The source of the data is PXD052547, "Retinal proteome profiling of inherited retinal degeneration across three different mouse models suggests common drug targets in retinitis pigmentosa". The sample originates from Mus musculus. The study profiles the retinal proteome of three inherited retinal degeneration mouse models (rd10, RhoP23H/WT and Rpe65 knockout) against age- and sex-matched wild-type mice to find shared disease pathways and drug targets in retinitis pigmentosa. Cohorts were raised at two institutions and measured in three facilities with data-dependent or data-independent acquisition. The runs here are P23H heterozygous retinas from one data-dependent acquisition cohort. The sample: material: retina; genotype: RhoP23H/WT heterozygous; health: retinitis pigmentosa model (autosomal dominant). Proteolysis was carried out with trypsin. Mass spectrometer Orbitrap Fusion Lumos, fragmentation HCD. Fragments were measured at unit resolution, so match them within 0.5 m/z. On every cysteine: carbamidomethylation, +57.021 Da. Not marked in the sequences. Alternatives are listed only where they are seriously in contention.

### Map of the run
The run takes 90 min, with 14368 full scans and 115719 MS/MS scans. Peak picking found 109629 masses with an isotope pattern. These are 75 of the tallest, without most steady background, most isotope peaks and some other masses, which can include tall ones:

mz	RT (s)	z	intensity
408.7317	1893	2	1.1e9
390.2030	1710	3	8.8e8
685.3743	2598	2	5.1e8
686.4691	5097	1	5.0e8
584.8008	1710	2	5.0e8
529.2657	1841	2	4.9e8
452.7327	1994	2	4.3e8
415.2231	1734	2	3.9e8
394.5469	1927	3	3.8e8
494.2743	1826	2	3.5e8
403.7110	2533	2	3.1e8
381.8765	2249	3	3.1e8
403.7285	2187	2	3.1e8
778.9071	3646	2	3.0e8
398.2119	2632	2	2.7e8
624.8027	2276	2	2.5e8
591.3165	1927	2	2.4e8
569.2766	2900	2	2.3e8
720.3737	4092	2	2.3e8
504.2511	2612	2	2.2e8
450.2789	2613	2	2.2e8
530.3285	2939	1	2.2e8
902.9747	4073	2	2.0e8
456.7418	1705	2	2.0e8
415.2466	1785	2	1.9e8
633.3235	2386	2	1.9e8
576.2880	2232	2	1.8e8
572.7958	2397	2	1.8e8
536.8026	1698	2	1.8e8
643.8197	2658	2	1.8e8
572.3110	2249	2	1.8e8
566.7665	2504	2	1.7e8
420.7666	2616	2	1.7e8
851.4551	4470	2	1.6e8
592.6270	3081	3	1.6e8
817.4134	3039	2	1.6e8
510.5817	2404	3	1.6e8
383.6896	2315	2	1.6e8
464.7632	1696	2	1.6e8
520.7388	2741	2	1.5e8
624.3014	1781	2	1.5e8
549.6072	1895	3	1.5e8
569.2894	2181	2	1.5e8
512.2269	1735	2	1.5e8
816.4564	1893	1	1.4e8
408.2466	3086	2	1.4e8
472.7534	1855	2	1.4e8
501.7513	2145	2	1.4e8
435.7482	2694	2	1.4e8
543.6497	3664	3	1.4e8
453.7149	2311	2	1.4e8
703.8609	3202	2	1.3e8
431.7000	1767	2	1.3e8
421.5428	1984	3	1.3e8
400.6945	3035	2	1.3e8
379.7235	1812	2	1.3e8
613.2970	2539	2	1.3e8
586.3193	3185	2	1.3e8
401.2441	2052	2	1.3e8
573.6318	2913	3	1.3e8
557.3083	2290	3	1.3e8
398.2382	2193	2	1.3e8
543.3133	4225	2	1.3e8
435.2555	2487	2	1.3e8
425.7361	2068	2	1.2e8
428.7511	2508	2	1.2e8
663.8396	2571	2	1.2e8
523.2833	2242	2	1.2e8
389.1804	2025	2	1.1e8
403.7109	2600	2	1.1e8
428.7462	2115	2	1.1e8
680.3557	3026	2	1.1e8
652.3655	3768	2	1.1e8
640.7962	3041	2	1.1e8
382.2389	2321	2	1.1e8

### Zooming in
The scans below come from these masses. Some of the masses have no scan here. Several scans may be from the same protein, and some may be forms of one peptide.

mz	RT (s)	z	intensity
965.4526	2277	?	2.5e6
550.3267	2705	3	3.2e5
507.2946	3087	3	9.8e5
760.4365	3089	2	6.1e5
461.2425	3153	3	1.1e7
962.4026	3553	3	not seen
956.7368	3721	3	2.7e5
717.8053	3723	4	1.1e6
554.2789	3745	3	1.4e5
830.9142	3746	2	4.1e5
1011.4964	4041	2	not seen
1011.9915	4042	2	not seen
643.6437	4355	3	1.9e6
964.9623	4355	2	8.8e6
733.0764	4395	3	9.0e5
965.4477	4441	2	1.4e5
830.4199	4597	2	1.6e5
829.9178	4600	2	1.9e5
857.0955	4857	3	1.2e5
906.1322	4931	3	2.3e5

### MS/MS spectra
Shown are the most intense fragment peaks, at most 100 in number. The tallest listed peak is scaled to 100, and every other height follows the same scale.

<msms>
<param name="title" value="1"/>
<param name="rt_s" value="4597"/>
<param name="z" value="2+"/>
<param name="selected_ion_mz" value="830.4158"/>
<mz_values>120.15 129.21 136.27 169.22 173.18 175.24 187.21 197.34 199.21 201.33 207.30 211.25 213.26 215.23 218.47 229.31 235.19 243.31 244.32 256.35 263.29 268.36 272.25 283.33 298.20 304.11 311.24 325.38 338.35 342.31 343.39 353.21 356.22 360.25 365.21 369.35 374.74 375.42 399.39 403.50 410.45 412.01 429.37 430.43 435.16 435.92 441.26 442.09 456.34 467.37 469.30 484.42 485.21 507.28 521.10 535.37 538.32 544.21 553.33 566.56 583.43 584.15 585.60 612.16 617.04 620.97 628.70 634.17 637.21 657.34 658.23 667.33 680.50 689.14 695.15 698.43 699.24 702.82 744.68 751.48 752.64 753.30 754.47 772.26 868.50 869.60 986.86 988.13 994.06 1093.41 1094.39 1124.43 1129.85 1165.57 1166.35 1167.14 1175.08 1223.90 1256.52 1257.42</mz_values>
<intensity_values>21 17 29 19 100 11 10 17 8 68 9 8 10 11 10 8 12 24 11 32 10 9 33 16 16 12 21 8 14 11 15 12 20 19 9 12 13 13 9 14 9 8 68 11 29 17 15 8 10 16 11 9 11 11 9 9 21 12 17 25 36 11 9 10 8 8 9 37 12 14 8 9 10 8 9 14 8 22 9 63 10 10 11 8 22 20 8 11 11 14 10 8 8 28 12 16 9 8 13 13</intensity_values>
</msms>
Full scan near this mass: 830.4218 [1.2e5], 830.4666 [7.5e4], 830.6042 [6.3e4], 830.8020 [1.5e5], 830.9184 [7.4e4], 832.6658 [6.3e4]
Assignment: VGVFYVENPFFGQR via the M+1 peak [likely]; or VGVFYVEN[Deamidated]PFFGQR [long shot]
The 1 Da shift has two readings: isotope or deamidation.
Source protein: Protein-arginine deiminase type-2 (Padi2, Q08642)
Assignments (top candidate):
ion	m/z
y1	175.24
y3	360.25
y4	507.28
y6	751.48
y10	1256.52
b3	256.35
b4	403.50
b5	566.56
y3-H2O	342.31
a2	129.21
a4	375.42
F immonium	120.15
Y immonium	136.27
y6 13C	752.64
y10 13C	1257.42

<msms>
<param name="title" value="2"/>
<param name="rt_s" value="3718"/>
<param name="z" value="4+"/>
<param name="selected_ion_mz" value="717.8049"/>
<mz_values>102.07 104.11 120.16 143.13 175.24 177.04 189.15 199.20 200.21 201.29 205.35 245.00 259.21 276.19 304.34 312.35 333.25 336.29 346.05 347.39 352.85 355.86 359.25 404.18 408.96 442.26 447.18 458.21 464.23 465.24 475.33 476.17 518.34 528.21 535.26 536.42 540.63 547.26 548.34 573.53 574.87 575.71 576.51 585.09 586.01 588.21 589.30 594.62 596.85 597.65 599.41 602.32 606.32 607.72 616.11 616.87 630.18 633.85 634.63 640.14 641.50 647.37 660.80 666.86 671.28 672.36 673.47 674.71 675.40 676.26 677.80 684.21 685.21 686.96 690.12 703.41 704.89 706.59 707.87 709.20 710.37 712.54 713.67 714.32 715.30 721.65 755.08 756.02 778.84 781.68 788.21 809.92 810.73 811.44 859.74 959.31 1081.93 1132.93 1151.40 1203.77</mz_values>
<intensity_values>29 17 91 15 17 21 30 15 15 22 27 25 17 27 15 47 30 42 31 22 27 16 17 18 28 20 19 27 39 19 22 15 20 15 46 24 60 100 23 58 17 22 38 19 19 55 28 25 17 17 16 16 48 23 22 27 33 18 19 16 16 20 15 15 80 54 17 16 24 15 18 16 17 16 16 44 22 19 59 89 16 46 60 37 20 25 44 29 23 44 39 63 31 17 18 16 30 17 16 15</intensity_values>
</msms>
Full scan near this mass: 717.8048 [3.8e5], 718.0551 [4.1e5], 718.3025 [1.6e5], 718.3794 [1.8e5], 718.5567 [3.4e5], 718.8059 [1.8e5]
Assignment: MGFQAATDEEAVGFAHCDDLDFEHR [near certain]
Source protein: Vesicular inhibitory amino acid transporter (Slc32a1, O35633)
Assignments:
ion	m/z
y1	175.24
y2	312.35
y4	588.21
y5	703.41
y11(2+)	707.87
y12(2+)	781.68
y13(2+)	809.92
y14(2+)	859.74
y14(3+)	573.53
y19(3+)	755.08
b2	189.15
b3	336.29
b4	464.23
b5	535.26
b6	606.32
b4-NH3	447.18
precursor-H2O(4+)	713.67
M immonium	104.11
F immonium	120.16

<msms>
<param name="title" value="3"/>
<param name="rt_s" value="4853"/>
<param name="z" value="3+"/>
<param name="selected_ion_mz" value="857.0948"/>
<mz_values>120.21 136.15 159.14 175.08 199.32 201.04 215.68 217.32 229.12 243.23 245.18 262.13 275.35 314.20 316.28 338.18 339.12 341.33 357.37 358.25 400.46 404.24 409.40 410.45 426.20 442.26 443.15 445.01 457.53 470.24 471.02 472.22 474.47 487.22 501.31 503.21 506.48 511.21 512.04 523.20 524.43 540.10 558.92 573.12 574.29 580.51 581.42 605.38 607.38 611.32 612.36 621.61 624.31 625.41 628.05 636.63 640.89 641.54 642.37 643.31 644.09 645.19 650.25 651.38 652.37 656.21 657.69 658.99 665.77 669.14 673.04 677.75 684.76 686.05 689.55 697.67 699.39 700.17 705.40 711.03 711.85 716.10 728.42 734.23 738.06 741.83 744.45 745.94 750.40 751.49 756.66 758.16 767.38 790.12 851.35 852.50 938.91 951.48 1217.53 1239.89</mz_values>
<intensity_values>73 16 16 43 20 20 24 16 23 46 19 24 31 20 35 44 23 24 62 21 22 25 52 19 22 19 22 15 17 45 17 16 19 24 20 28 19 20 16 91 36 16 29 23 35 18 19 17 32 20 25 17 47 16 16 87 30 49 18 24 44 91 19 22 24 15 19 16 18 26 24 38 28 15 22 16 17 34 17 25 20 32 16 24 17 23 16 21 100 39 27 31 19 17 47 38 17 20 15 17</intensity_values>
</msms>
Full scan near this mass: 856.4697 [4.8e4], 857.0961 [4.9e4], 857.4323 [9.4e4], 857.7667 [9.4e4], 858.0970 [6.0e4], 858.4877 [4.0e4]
Assignment: LENLK[Carbamyl]SLDLFNCEVTNLNAYR [very likely]
Source protein: Acidic leucine-rich nuclear phosphoprotein 32 family member A (Anp32a, O35381)
Assignments:
ion	m/z
y1	175.08
y2	338.18
y3	409.40
y4	523.20
y5	636.63
y6	750.40
y11(2+)	677.75
b2	243.23
b3	357.37
b4	470.24
b5	641.54
b6	728.42
b11(2+)	665.77
b12(2+)	745.94
F immonium	120.21
Y immonium	136.15
b3 13C	358.25
y3 13C	410.45
b5 13C	642.37
y6 13C	751.49

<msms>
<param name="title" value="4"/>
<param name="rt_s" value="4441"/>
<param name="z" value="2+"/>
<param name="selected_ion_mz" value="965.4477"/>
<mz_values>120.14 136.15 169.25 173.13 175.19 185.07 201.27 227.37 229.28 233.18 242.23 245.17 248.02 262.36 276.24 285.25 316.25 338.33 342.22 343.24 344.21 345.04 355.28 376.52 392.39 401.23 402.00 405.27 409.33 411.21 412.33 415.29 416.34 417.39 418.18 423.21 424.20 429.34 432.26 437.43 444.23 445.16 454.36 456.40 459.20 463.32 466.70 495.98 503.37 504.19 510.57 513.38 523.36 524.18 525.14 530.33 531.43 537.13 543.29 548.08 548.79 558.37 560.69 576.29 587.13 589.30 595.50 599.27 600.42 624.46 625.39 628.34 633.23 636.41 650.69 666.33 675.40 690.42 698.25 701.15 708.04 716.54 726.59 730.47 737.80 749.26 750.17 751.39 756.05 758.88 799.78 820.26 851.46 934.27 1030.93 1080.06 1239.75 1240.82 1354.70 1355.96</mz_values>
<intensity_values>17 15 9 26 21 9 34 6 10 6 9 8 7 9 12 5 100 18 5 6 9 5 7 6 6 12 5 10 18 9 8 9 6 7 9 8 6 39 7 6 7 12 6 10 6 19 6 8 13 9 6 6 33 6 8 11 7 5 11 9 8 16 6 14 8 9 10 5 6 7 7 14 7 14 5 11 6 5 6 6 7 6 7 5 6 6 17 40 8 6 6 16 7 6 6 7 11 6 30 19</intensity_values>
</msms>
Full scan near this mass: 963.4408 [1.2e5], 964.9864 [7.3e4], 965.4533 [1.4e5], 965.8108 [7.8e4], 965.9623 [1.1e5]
Assignment: SLDLFNCEVTN[Deamidated]LNAYR [toss-up]; or SLDLFN[Deamidated]CEVTNLNAYR [long shot]
Too few site-determining ions to place the modification firmly.
Source protein: Acidic leucine-rich nuclear phosphoprotein 32 family member A (Anp32a, O35381), if the peptide is right
Assignments (top candidate):
ion	m/z
y1	175.19
y2	338.33
y3	409.33
y4	523.36
y5	636.41
y6	751.39
y11	1354.70
b2	201.27
b3	316.25
b4	429.34
b5	576.29
b6	690.42
b5-H2O	558.37
a2	173.13
F immonium	120.14
Y immonium	136.15
y4 13C	524.18

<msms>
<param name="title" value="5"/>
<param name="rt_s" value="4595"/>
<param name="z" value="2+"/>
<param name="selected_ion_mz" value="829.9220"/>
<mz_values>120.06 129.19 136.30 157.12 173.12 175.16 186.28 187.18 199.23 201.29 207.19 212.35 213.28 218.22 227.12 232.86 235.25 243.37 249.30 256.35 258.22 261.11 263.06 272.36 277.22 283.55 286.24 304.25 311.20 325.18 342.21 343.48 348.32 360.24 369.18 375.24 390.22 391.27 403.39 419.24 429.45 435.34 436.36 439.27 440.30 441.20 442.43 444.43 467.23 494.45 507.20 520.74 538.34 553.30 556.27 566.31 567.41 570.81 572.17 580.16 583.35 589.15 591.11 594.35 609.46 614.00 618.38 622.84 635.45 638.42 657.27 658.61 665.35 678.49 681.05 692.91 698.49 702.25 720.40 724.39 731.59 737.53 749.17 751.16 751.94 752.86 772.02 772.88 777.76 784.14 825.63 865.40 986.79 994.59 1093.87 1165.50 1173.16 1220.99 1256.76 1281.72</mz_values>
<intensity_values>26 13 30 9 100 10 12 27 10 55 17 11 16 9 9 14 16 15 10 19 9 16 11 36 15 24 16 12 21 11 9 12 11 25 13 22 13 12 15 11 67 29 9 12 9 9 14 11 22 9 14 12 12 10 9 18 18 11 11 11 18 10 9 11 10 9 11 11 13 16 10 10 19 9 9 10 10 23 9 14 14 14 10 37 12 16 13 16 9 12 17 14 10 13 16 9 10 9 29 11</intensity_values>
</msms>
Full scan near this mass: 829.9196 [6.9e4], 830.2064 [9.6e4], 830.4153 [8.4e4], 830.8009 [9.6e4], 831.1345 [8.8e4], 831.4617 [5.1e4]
Assignment: VGVFYVENPFFGQR [near certain]
Source protein: Protein-arginine deiminase type-2 (Padi2, Q08642)
Assignments:
ion	m/z
y1	175.16
y3	360.24
y4	507.20
y6	751.16
y7	865.40
y8	994.59
y10	1256.76
b2	157.12
b3	256.35
b4	403.39
b5	566.31
b6	665.35
y3-H2O	342.21
b11-H2O	1281.72
a2	129.19
a4	375.24
F immonium	120.06
Y immonium	136.30

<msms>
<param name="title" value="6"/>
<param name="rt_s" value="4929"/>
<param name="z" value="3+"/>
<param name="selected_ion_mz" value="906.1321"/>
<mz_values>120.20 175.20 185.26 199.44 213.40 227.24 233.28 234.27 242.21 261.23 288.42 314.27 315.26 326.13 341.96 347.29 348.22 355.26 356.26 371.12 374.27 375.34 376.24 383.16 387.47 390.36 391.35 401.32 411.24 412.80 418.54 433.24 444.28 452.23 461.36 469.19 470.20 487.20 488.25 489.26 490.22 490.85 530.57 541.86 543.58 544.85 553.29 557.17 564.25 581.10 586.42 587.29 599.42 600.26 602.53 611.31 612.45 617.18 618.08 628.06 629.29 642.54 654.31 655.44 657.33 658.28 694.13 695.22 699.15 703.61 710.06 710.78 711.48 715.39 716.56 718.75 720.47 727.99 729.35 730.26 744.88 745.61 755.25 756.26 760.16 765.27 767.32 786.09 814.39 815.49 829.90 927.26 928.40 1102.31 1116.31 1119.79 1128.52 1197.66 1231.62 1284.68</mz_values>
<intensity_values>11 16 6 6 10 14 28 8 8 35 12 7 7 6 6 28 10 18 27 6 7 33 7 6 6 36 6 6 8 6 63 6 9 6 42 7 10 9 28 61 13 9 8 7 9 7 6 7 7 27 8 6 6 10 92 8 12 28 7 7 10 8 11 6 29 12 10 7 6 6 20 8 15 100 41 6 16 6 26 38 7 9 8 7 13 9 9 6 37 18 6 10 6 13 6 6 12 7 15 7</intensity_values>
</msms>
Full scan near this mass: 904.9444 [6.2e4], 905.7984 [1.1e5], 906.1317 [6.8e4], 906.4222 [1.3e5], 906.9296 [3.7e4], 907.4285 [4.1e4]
Assignment: FLEAPVSGNQQLSNDGMLVILAAGDR via the M+1 peak [likely]; or FLEAPVSGNQQLSN[Deamidated]DGMLVILAAGDR [long shot]
The 1 Da shift has two readings: isotope or deamidation.
Source protein: Cytokine-like nuclear factor N-PAC (Glyr1, Q922P9), if the peptide is right
Assignments (top candidate):
ion	m/z
y1	175.20
y3	347.29
y4	418.54
y5	489.26
y6	602.53
y7	715.39
y8	814.39
y22(2+)	1128.52
b2	261.23
b3	390.36
b4	461.36
b6	657.33
a2	233.28
F immonium	120.20
b3 13C	391.35
y5 13C	490.22
b6 13C	658.28
y8 13C	815.49

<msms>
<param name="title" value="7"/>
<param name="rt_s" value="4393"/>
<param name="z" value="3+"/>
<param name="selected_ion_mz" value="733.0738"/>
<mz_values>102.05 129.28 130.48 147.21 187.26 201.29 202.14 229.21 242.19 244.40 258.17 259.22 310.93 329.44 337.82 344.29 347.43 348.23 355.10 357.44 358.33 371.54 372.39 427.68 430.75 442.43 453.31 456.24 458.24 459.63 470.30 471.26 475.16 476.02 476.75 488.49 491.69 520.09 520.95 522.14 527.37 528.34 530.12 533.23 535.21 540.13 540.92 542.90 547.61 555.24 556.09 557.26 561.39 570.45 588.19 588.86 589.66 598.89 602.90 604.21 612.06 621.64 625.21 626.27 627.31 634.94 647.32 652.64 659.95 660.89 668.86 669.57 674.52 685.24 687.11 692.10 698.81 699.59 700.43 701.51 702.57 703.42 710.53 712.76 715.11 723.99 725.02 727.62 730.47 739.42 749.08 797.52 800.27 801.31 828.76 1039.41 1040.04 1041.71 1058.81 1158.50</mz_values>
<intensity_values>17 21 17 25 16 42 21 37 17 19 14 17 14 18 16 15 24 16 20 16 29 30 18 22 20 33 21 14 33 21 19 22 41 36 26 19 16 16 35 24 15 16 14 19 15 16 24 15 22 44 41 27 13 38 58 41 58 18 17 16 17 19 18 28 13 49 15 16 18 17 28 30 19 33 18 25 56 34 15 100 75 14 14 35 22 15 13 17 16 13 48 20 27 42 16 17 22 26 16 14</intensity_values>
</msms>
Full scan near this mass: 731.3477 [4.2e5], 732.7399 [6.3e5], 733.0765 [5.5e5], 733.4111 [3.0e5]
Assignment: KLEALLQ[Deamidated]GGEVEEVILQAEK [toss-up]; or KLEALLQGGEVEEVILQAEK via the M+1 peak [toss-up]
The 1 Da shift has two readings: isotope or deamidation.
Source protein: NADH dehydrogenase [ubiquinone] 1 alpha subcomplex subunit 5 (Ndufa5, Q9CPP6)
Assignments (top candidate):
ion	m/z
y1	147.21
y4	475.16
y5	588.19
y6	701.51
b2	242.19
b4	442.43
b5	555.24
b7	797.52
b10(2+)	520.95
b11(2+)	570.45
b12(2+)	634.94
b14(2+)	749.08
y2-H2O	258.17

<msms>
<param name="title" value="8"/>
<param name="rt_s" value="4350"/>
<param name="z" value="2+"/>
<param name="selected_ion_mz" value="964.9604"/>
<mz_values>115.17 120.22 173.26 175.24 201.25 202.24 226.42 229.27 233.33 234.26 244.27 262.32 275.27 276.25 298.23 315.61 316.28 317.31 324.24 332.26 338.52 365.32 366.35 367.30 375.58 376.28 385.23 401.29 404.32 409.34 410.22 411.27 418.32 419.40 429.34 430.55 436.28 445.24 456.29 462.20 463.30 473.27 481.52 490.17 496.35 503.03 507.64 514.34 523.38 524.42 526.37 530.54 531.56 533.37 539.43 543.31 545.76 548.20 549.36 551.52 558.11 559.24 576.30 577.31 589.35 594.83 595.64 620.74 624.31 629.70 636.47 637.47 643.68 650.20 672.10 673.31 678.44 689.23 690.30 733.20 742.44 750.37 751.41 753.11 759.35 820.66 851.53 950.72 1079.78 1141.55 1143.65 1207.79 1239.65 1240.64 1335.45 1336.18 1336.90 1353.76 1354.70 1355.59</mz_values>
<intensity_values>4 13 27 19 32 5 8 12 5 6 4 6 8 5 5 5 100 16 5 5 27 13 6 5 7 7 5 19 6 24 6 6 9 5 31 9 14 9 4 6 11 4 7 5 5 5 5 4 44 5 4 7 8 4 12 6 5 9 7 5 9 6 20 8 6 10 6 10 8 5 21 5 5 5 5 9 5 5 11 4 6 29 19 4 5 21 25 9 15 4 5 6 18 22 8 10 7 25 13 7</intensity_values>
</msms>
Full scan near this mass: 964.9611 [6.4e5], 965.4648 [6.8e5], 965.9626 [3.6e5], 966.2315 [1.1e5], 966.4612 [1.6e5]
Relative to scan 3, this peptide measures about 640.36 Da lighter. Recurring here: that scan's y1, y3, y4, y5 and y6.
Assignment: SLDLFNCEVTNLNAYR [near certain]
Source protein: Acidic leucine-rich nuclear phosphoprotein 32 family member A (Anp32a, O35381)
Assignments:
ion	m/z
y1	175.24
y3	409.34
y4	523.38
y5	636.47
y6	750.37
y7	851.53
y8	950.72
y9	1079.78
y10	1239.65
y10(2+)	620.74
y11	1353.76
b2	201.25
b3	316.28
b4	429.34
b5	576.30
y9-H2O(2+)	531.56
b3-H2O	298.23
b4-H2O	411.27
b6-NH3	673.31
a2	173.26
a4	401.29
F immonium	120.22
y3 13C	410.22
y4 13C	524.42
b5 13C	577.31
y5 13C	637.47
y11 13C	1354.70

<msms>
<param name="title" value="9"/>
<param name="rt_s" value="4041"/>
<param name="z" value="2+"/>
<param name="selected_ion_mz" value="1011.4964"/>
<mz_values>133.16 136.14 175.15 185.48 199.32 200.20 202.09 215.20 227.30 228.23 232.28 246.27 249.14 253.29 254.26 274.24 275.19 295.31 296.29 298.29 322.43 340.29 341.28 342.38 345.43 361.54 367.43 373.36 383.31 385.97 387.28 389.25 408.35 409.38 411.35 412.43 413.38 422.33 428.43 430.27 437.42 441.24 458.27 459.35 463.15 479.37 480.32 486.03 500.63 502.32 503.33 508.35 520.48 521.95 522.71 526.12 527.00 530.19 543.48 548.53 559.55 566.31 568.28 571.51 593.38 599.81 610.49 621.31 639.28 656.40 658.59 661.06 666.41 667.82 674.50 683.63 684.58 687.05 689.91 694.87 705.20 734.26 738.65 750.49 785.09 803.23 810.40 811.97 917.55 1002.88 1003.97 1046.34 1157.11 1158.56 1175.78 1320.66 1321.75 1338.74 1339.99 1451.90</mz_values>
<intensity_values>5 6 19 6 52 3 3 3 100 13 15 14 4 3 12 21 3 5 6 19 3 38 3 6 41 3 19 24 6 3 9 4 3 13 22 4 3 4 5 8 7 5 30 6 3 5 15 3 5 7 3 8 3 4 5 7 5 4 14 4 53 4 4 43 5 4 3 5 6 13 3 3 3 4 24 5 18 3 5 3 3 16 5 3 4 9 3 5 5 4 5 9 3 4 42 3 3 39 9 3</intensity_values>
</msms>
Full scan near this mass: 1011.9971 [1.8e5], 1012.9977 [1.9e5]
Assignment: ILIACLYEENEDGEVVR [near certain]
Source protein: Vesicular inhibitory amino acid transporter (Slc32a1, O35633)
Assignments:
ion	m/z
y1	175.15
y2	274.24
y3	373.36
y4	502.32
y5	559.55
y6	674.50
y7	803.23
y8	917.55
y9	1046.34
y10	1175.78
y11	1338.74
y12	1451.90
b2	227.30
b3	340.29
b4	411.35
b5	571.51
b6	684.58
y10-NH3	1158.56
b3-H2O	322.43
b6-H2O	666.41
a2	199.32
a5	543.48
y6-H2O or a6	656.40
Y immonium	136.14
b4 13C	412.43
y4 13C	503.33

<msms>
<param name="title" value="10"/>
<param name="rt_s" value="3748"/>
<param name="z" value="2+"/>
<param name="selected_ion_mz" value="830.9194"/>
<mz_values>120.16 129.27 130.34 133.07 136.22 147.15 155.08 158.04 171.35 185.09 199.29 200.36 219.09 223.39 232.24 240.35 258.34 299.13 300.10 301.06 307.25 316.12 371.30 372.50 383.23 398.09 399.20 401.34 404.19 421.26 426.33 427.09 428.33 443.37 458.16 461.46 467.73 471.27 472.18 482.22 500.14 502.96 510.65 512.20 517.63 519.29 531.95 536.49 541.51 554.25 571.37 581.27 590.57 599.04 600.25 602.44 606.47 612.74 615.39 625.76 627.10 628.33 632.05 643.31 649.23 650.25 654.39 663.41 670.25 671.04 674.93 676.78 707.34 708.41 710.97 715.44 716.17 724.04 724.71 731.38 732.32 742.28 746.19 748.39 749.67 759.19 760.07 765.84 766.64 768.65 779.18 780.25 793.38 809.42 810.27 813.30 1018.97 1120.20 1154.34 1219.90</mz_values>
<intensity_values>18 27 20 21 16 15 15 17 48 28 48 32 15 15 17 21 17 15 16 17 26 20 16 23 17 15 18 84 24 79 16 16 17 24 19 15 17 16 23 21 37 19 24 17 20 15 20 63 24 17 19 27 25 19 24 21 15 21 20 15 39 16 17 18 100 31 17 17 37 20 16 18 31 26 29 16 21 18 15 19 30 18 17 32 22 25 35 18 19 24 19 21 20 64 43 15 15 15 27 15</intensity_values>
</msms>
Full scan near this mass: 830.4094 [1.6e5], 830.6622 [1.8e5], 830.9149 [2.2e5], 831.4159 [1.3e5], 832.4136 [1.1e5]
Assignment: TPSDVK[Carbamyl]ELVLDNCK [very likely]
Source protein: Acidic leucine-rich nuclear phosphoprotein 32 family member A (Anp32a, O35381)
Assignments:
ion	m/z
y1	147.15
y2	307.25
y3	421.26
y4	536.49
y5	649.23
y6	748.39
y12(2+)	732.32
b2	199.29
b4	401.34
b5	500.14
y1-H2O	129.27
y4-NH3	519.29
b4-H2O	383.23
b5-H2O	482.22
b6-NH3	654.39
a2	171.35
a3	258.34
y5 13C	650.25

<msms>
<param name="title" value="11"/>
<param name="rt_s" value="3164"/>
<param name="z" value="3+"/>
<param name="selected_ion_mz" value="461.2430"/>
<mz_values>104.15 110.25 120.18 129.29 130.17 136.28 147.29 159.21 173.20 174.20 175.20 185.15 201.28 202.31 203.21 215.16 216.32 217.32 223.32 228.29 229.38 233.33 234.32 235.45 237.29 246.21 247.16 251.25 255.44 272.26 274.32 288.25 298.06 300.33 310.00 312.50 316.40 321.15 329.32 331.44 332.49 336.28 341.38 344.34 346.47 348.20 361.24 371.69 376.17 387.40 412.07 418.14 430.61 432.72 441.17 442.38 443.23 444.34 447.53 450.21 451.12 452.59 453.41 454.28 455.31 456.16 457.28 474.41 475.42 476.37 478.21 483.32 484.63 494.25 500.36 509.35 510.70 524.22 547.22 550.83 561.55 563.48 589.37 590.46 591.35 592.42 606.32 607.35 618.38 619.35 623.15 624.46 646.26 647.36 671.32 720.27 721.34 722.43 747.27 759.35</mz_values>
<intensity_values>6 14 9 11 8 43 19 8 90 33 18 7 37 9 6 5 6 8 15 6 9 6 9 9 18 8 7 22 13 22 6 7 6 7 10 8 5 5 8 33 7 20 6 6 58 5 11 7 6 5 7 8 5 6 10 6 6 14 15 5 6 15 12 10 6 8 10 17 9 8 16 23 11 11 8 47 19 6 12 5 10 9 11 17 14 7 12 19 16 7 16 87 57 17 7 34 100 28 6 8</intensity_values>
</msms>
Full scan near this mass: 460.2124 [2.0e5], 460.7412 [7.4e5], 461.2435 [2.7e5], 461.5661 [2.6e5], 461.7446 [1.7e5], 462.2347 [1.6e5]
Assignment: HSIDGILGDKGNR [very likely]
Source protein: Paired box protein Pax-7 (Pax7, P47239)
Assignments:
ion	m/z
y4	474.41
y5	589.37
y6	646.26
y7	759.35
y12(2+)	623.15
b6(2+)	312.50
y2-NH3	272.26
y3 or b10(3+)	346.47
H immonium	110.25
y6 13C	647.36

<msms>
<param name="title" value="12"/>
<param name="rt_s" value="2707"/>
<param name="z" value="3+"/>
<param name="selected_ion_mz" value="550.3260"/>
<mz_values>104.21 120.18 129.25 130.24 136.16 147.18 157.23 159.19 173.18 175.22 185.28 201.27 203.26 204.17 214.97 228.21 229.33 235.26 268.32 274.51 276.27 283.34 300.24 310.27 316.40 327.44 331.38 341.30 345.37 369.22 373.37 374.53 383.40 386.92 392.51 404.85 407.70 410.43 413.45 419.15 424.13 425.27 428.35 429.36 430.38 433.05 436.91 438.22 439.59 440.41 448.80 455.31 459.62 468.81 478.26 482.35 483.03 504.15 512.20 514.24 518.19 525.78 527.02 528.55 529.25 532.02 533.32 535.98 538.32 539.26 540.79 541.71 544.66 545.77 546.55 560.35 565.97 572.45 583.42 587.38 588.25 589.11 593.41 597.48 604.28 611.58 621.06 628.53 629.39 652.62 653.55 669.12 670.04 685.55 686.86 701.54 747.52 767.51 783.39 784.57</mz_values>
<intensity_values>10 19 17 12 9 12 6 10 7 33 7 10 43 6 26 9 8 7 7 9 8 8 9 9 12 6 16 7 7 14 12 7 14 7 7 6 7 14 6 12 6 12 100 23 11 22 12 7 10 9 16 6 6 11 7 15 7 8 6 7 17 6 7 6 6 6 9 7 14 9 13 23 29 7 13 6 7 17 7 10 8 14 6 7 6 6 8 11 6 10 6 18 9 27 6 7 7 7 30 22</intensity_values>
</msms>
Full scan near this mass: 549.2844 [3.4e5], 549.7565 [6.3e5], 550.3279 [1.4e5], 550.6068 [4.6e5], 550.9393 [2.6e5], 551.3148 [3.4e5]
Assignment: KAVQHSNVVINLIGR via the M+1 peak [very likely]
Source protein: NADH dehydrogenase [ubiquinone] 1 alpha subcomplex subunit 9, mitochondrial (Ndufa9, Q9DC69)
Assignments:
ion	m/z
y1	175.22
y3	345.37
y5	572.45
y6	685.55
y11(2+)	611.58
b7(2+)	383.40
b8(2+)	433.05
b9(2+)	482.35
b12(2+)	652.62

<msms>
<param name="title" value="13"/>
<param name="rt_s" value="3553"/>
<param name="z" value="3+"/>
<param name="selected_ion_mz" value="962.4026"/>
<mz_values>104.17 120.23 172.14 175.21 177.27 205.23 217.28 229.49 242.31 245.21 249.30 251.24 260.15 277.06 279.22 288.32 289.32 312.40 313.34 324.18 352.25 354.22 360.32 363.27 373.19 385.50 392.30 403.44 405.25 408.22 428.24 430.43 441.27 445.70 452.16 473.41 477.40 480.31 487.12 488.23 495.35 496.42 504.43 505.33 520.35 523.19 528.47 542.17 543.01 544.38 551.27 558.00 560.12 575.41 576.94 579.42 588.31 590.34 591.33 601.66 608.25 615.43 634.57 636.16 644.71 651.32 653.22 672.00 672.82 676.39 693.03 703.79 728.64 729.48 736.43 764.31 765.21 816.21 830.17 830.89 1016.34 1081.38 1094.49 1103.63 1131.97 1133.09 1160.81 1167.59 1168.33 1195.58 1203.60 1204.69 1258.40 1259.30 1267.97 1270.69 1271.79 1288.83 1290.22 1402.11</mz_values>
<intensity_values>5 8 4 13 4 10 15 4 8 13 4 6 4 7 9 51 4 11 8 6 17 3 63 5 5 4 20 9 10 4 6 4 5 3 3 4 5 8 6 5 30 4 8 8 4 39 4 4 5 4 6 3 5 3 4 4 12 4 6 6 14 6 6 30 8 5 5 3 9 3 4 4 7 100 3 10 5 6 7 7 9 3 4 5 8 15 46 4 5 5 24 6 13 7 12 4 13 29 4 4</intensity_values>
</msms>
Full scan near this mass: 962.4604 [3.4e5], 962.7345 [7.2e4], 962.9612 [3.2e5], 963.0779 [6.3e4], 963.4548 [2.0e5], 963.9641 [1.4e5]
Assignment: M[Oxidation]GFQAATDEEAVGFAHCDDLDFEHR via the M+1 peak [likely]
Source protein: Vesicular inhibitory amino acid transporter (Slc32a1, O35633), if the peptide is right
Assignments:
ion	m/z
y1	175.21
y2	312.40
y3	441.27
y4	588.31
b2	205.23
b3	352.25
b4	480.31
b5	551.27
y22-H2O(2+)	1258.40
a3	324.18

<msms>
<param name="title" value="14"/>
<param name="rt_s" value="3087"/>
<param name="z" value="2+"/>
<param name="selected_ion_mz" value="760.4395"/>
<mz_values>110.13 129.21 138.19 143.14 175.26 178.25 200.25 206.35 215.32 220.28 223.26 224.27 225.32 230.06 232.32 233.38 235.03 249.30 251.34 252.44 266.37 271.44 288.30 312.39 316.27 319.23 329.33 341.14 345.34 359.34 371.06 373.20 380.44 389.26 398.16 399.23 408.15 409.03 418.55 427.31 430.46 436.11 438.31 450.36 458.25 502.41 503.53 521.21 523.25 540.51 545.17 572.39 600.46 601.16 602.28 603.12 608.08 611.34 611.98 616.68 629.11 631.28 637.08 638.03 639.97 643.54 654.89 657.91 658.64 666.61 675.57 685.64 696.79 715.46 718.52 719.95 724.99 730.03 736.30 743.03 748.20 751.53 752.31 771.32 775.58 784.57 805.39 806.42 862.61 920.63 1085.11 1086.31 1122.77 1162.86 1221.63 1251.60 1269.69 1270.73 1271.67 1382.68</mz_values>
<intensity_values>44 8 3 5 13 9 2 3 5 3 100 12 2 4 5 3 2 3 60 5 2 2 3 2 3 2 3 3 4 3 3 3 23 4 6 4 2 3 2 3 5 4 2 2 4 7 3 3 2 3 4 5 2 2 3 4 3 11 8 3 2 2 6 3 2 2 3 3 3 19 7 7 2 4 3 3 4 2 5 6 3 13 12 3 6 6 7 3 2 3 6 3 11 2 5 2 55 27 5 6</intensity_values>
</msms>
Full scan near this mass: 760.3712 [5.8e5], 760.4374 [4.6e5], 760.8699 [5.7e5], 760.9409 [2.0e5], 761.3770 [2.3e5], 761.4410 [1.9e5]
Assignment: AVQHSNVVINLIGR [near certain]
Source protein: NADH dehydrogenase [ubiquinone] 1 alpha subcomplex subunit 9, mitochondrial (Ndufa9, Q9DC69)
Assignments:
ion	m/z
y1	175.26
y2	232.32
y3	345.34
y5	572.39
y6	685.64
y7	784.57
y11(2+)	611.34
y2-NH3	215.32
y12-H2O(2+)	666.61
b7-H2O	718.52
a3	271.44
precursor-H2O(2+)	751.53
H immonium	110.13

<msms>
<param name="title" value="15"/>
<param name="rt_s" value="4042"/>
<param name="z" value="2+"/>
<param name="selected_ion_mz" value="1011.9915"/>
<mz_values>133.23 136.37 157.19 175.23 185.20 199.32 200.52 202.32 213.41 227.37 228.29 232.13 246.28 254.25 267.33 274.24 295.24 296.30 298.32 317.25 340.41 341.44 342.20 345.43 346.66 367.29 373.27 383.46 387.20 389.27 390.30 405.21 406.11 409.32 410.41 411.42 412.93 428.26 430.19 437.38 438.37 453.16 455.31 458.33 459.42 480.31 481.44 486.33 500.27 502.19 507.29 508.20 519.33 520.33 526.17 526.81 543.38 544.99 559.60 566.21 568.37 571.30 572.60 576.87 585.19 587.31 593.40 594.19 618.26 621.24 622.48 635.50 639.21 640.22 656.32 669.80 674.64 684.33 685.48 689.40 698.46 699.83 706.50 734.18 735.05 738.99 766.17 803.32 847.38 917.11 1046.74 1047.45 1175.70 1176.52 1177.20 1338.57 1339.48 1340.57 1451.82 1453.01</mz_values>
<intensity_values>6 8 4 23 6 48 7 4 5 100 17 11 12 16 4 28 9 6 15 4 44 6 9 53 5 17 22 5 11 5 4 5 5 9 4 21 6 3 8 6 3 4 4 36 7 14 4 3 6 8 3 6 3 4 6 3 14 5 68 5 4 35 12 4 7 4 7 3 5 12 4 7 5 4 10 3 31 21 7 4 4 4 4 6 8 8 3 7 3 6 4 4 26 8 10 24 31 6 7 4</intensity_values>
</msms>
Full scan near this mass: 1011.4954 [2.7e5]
Assignment: ILIACLYEENEDGEVVR via the M+1 peak [very likely]
Source protein: Vesicular inhibitory amino acid transporter (Slc32a1, O35633)
Assignments:
ion	m/z
y1	175.23
y2	274.24
y3	373.27
y5	559.60
y6	674.64
y10	1175.70
y11	1338.57
y12	1451.82
b2	227.37
b3	340.41
b4	411.42
b5	571.30
b6	684.33
y1-H2O	157.19
a2	199.32
a4	383.46
a5	543.38
y6-H2O or a6	656.32
Y immonium	136.37
b6 13C	685.48
y10 13C	1176.52
y12 13C	1453.01

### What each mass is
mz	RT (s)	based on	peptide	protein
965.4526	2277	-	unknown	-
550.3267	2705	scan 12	KAVQHSNVVINLIGR via the M+1 peak	Ndufa9
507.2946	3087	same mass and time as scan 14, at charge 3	AVQHSNVVINLIGR	Ndufa9
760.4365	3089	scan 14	AVQHSNVVINLIGR	Ndufa9
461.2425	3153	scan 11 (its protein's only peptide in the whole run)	HSIDGILGDKGNR	Pax7 (rests on one peptide)
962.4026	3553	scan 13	M[Oxidation]GFQAATDEEAVGFAHCDDLDFEHR via the M+1 peak (uncertain)	Slc32a1, if the peptide is right
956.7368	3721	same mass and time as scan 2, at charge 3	MGFQAATDEEAVGFAHCDDLDFEHR	Slc32a1
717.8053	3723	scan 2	MGFQAATDEEAVGFAHCDDLDFEHR	Slc32a1
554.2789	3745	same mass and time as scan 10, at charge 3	TPSDVK[Carbamyl]ELVLDNCK	Anp32a
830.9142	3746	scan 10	TPSDVK[Carbamyl]ELVLDNCK	Anp32a
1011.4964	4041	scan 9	ILIACLYEENEDGEVVR	Slc32a1
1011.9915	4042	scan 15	ILIACLYEENEDGEVVR via the M+1 peak	Slc32a1
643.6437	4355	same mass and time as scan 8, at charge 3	SLDLFNCEVTNLNAYR	Anp32a
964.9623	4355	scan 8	SLDLFNCEVTNLNAYR	Anp32a
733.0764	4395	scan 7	KLEALLQ[Deamidated]GGEVEEVILQAEK (uncertain)	Ndufa5
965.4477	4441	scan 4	SLDLFNCEVTN[Deamidated]LNAYR (only a guess)	Anp32a, if the peptide is right
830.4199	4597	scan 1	VGVFYVENPFFGQR via the M+1 peak (uncertain)	Padi2
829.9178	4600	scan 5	VGVFYVENPFFGQR	Padi2
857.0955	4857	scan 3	LENLK[Carbamyl]SLDLFNCEVTNLNAYR	Anp32a
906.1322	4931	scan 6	FLEAPVSGNQQLSNDGMLVILAAGDR via the M+1 peak (uncertain)	Glyr1, if the peptide is right

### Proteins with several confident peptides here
- Scans 2, 9 and 15: 2 peptides of Vesicular inhibitory amino acid transporter (Slc32a1, O35633). These scans cover residues 31-55 and 165-181 of its 525 residues. Scan 13 may belong here too.
- Scans 3, 8 and 10: 3 peptides of Acidic leucine-rich nuclear phosphoprotein 32 family member A (Anp32a, O35381). These scans cover residues 15-28 and 112-132 of its 247 residues. Scan 4 may belong here too.
- Scans 12 and 14: 2 peptides of NADH dehydrogenase [ubiquinone] 1 alpha subcomplex subunit 9, mitochondrial (Ndufa9, Q9DC69). These scans cover residues 118-132 of its 377 residues.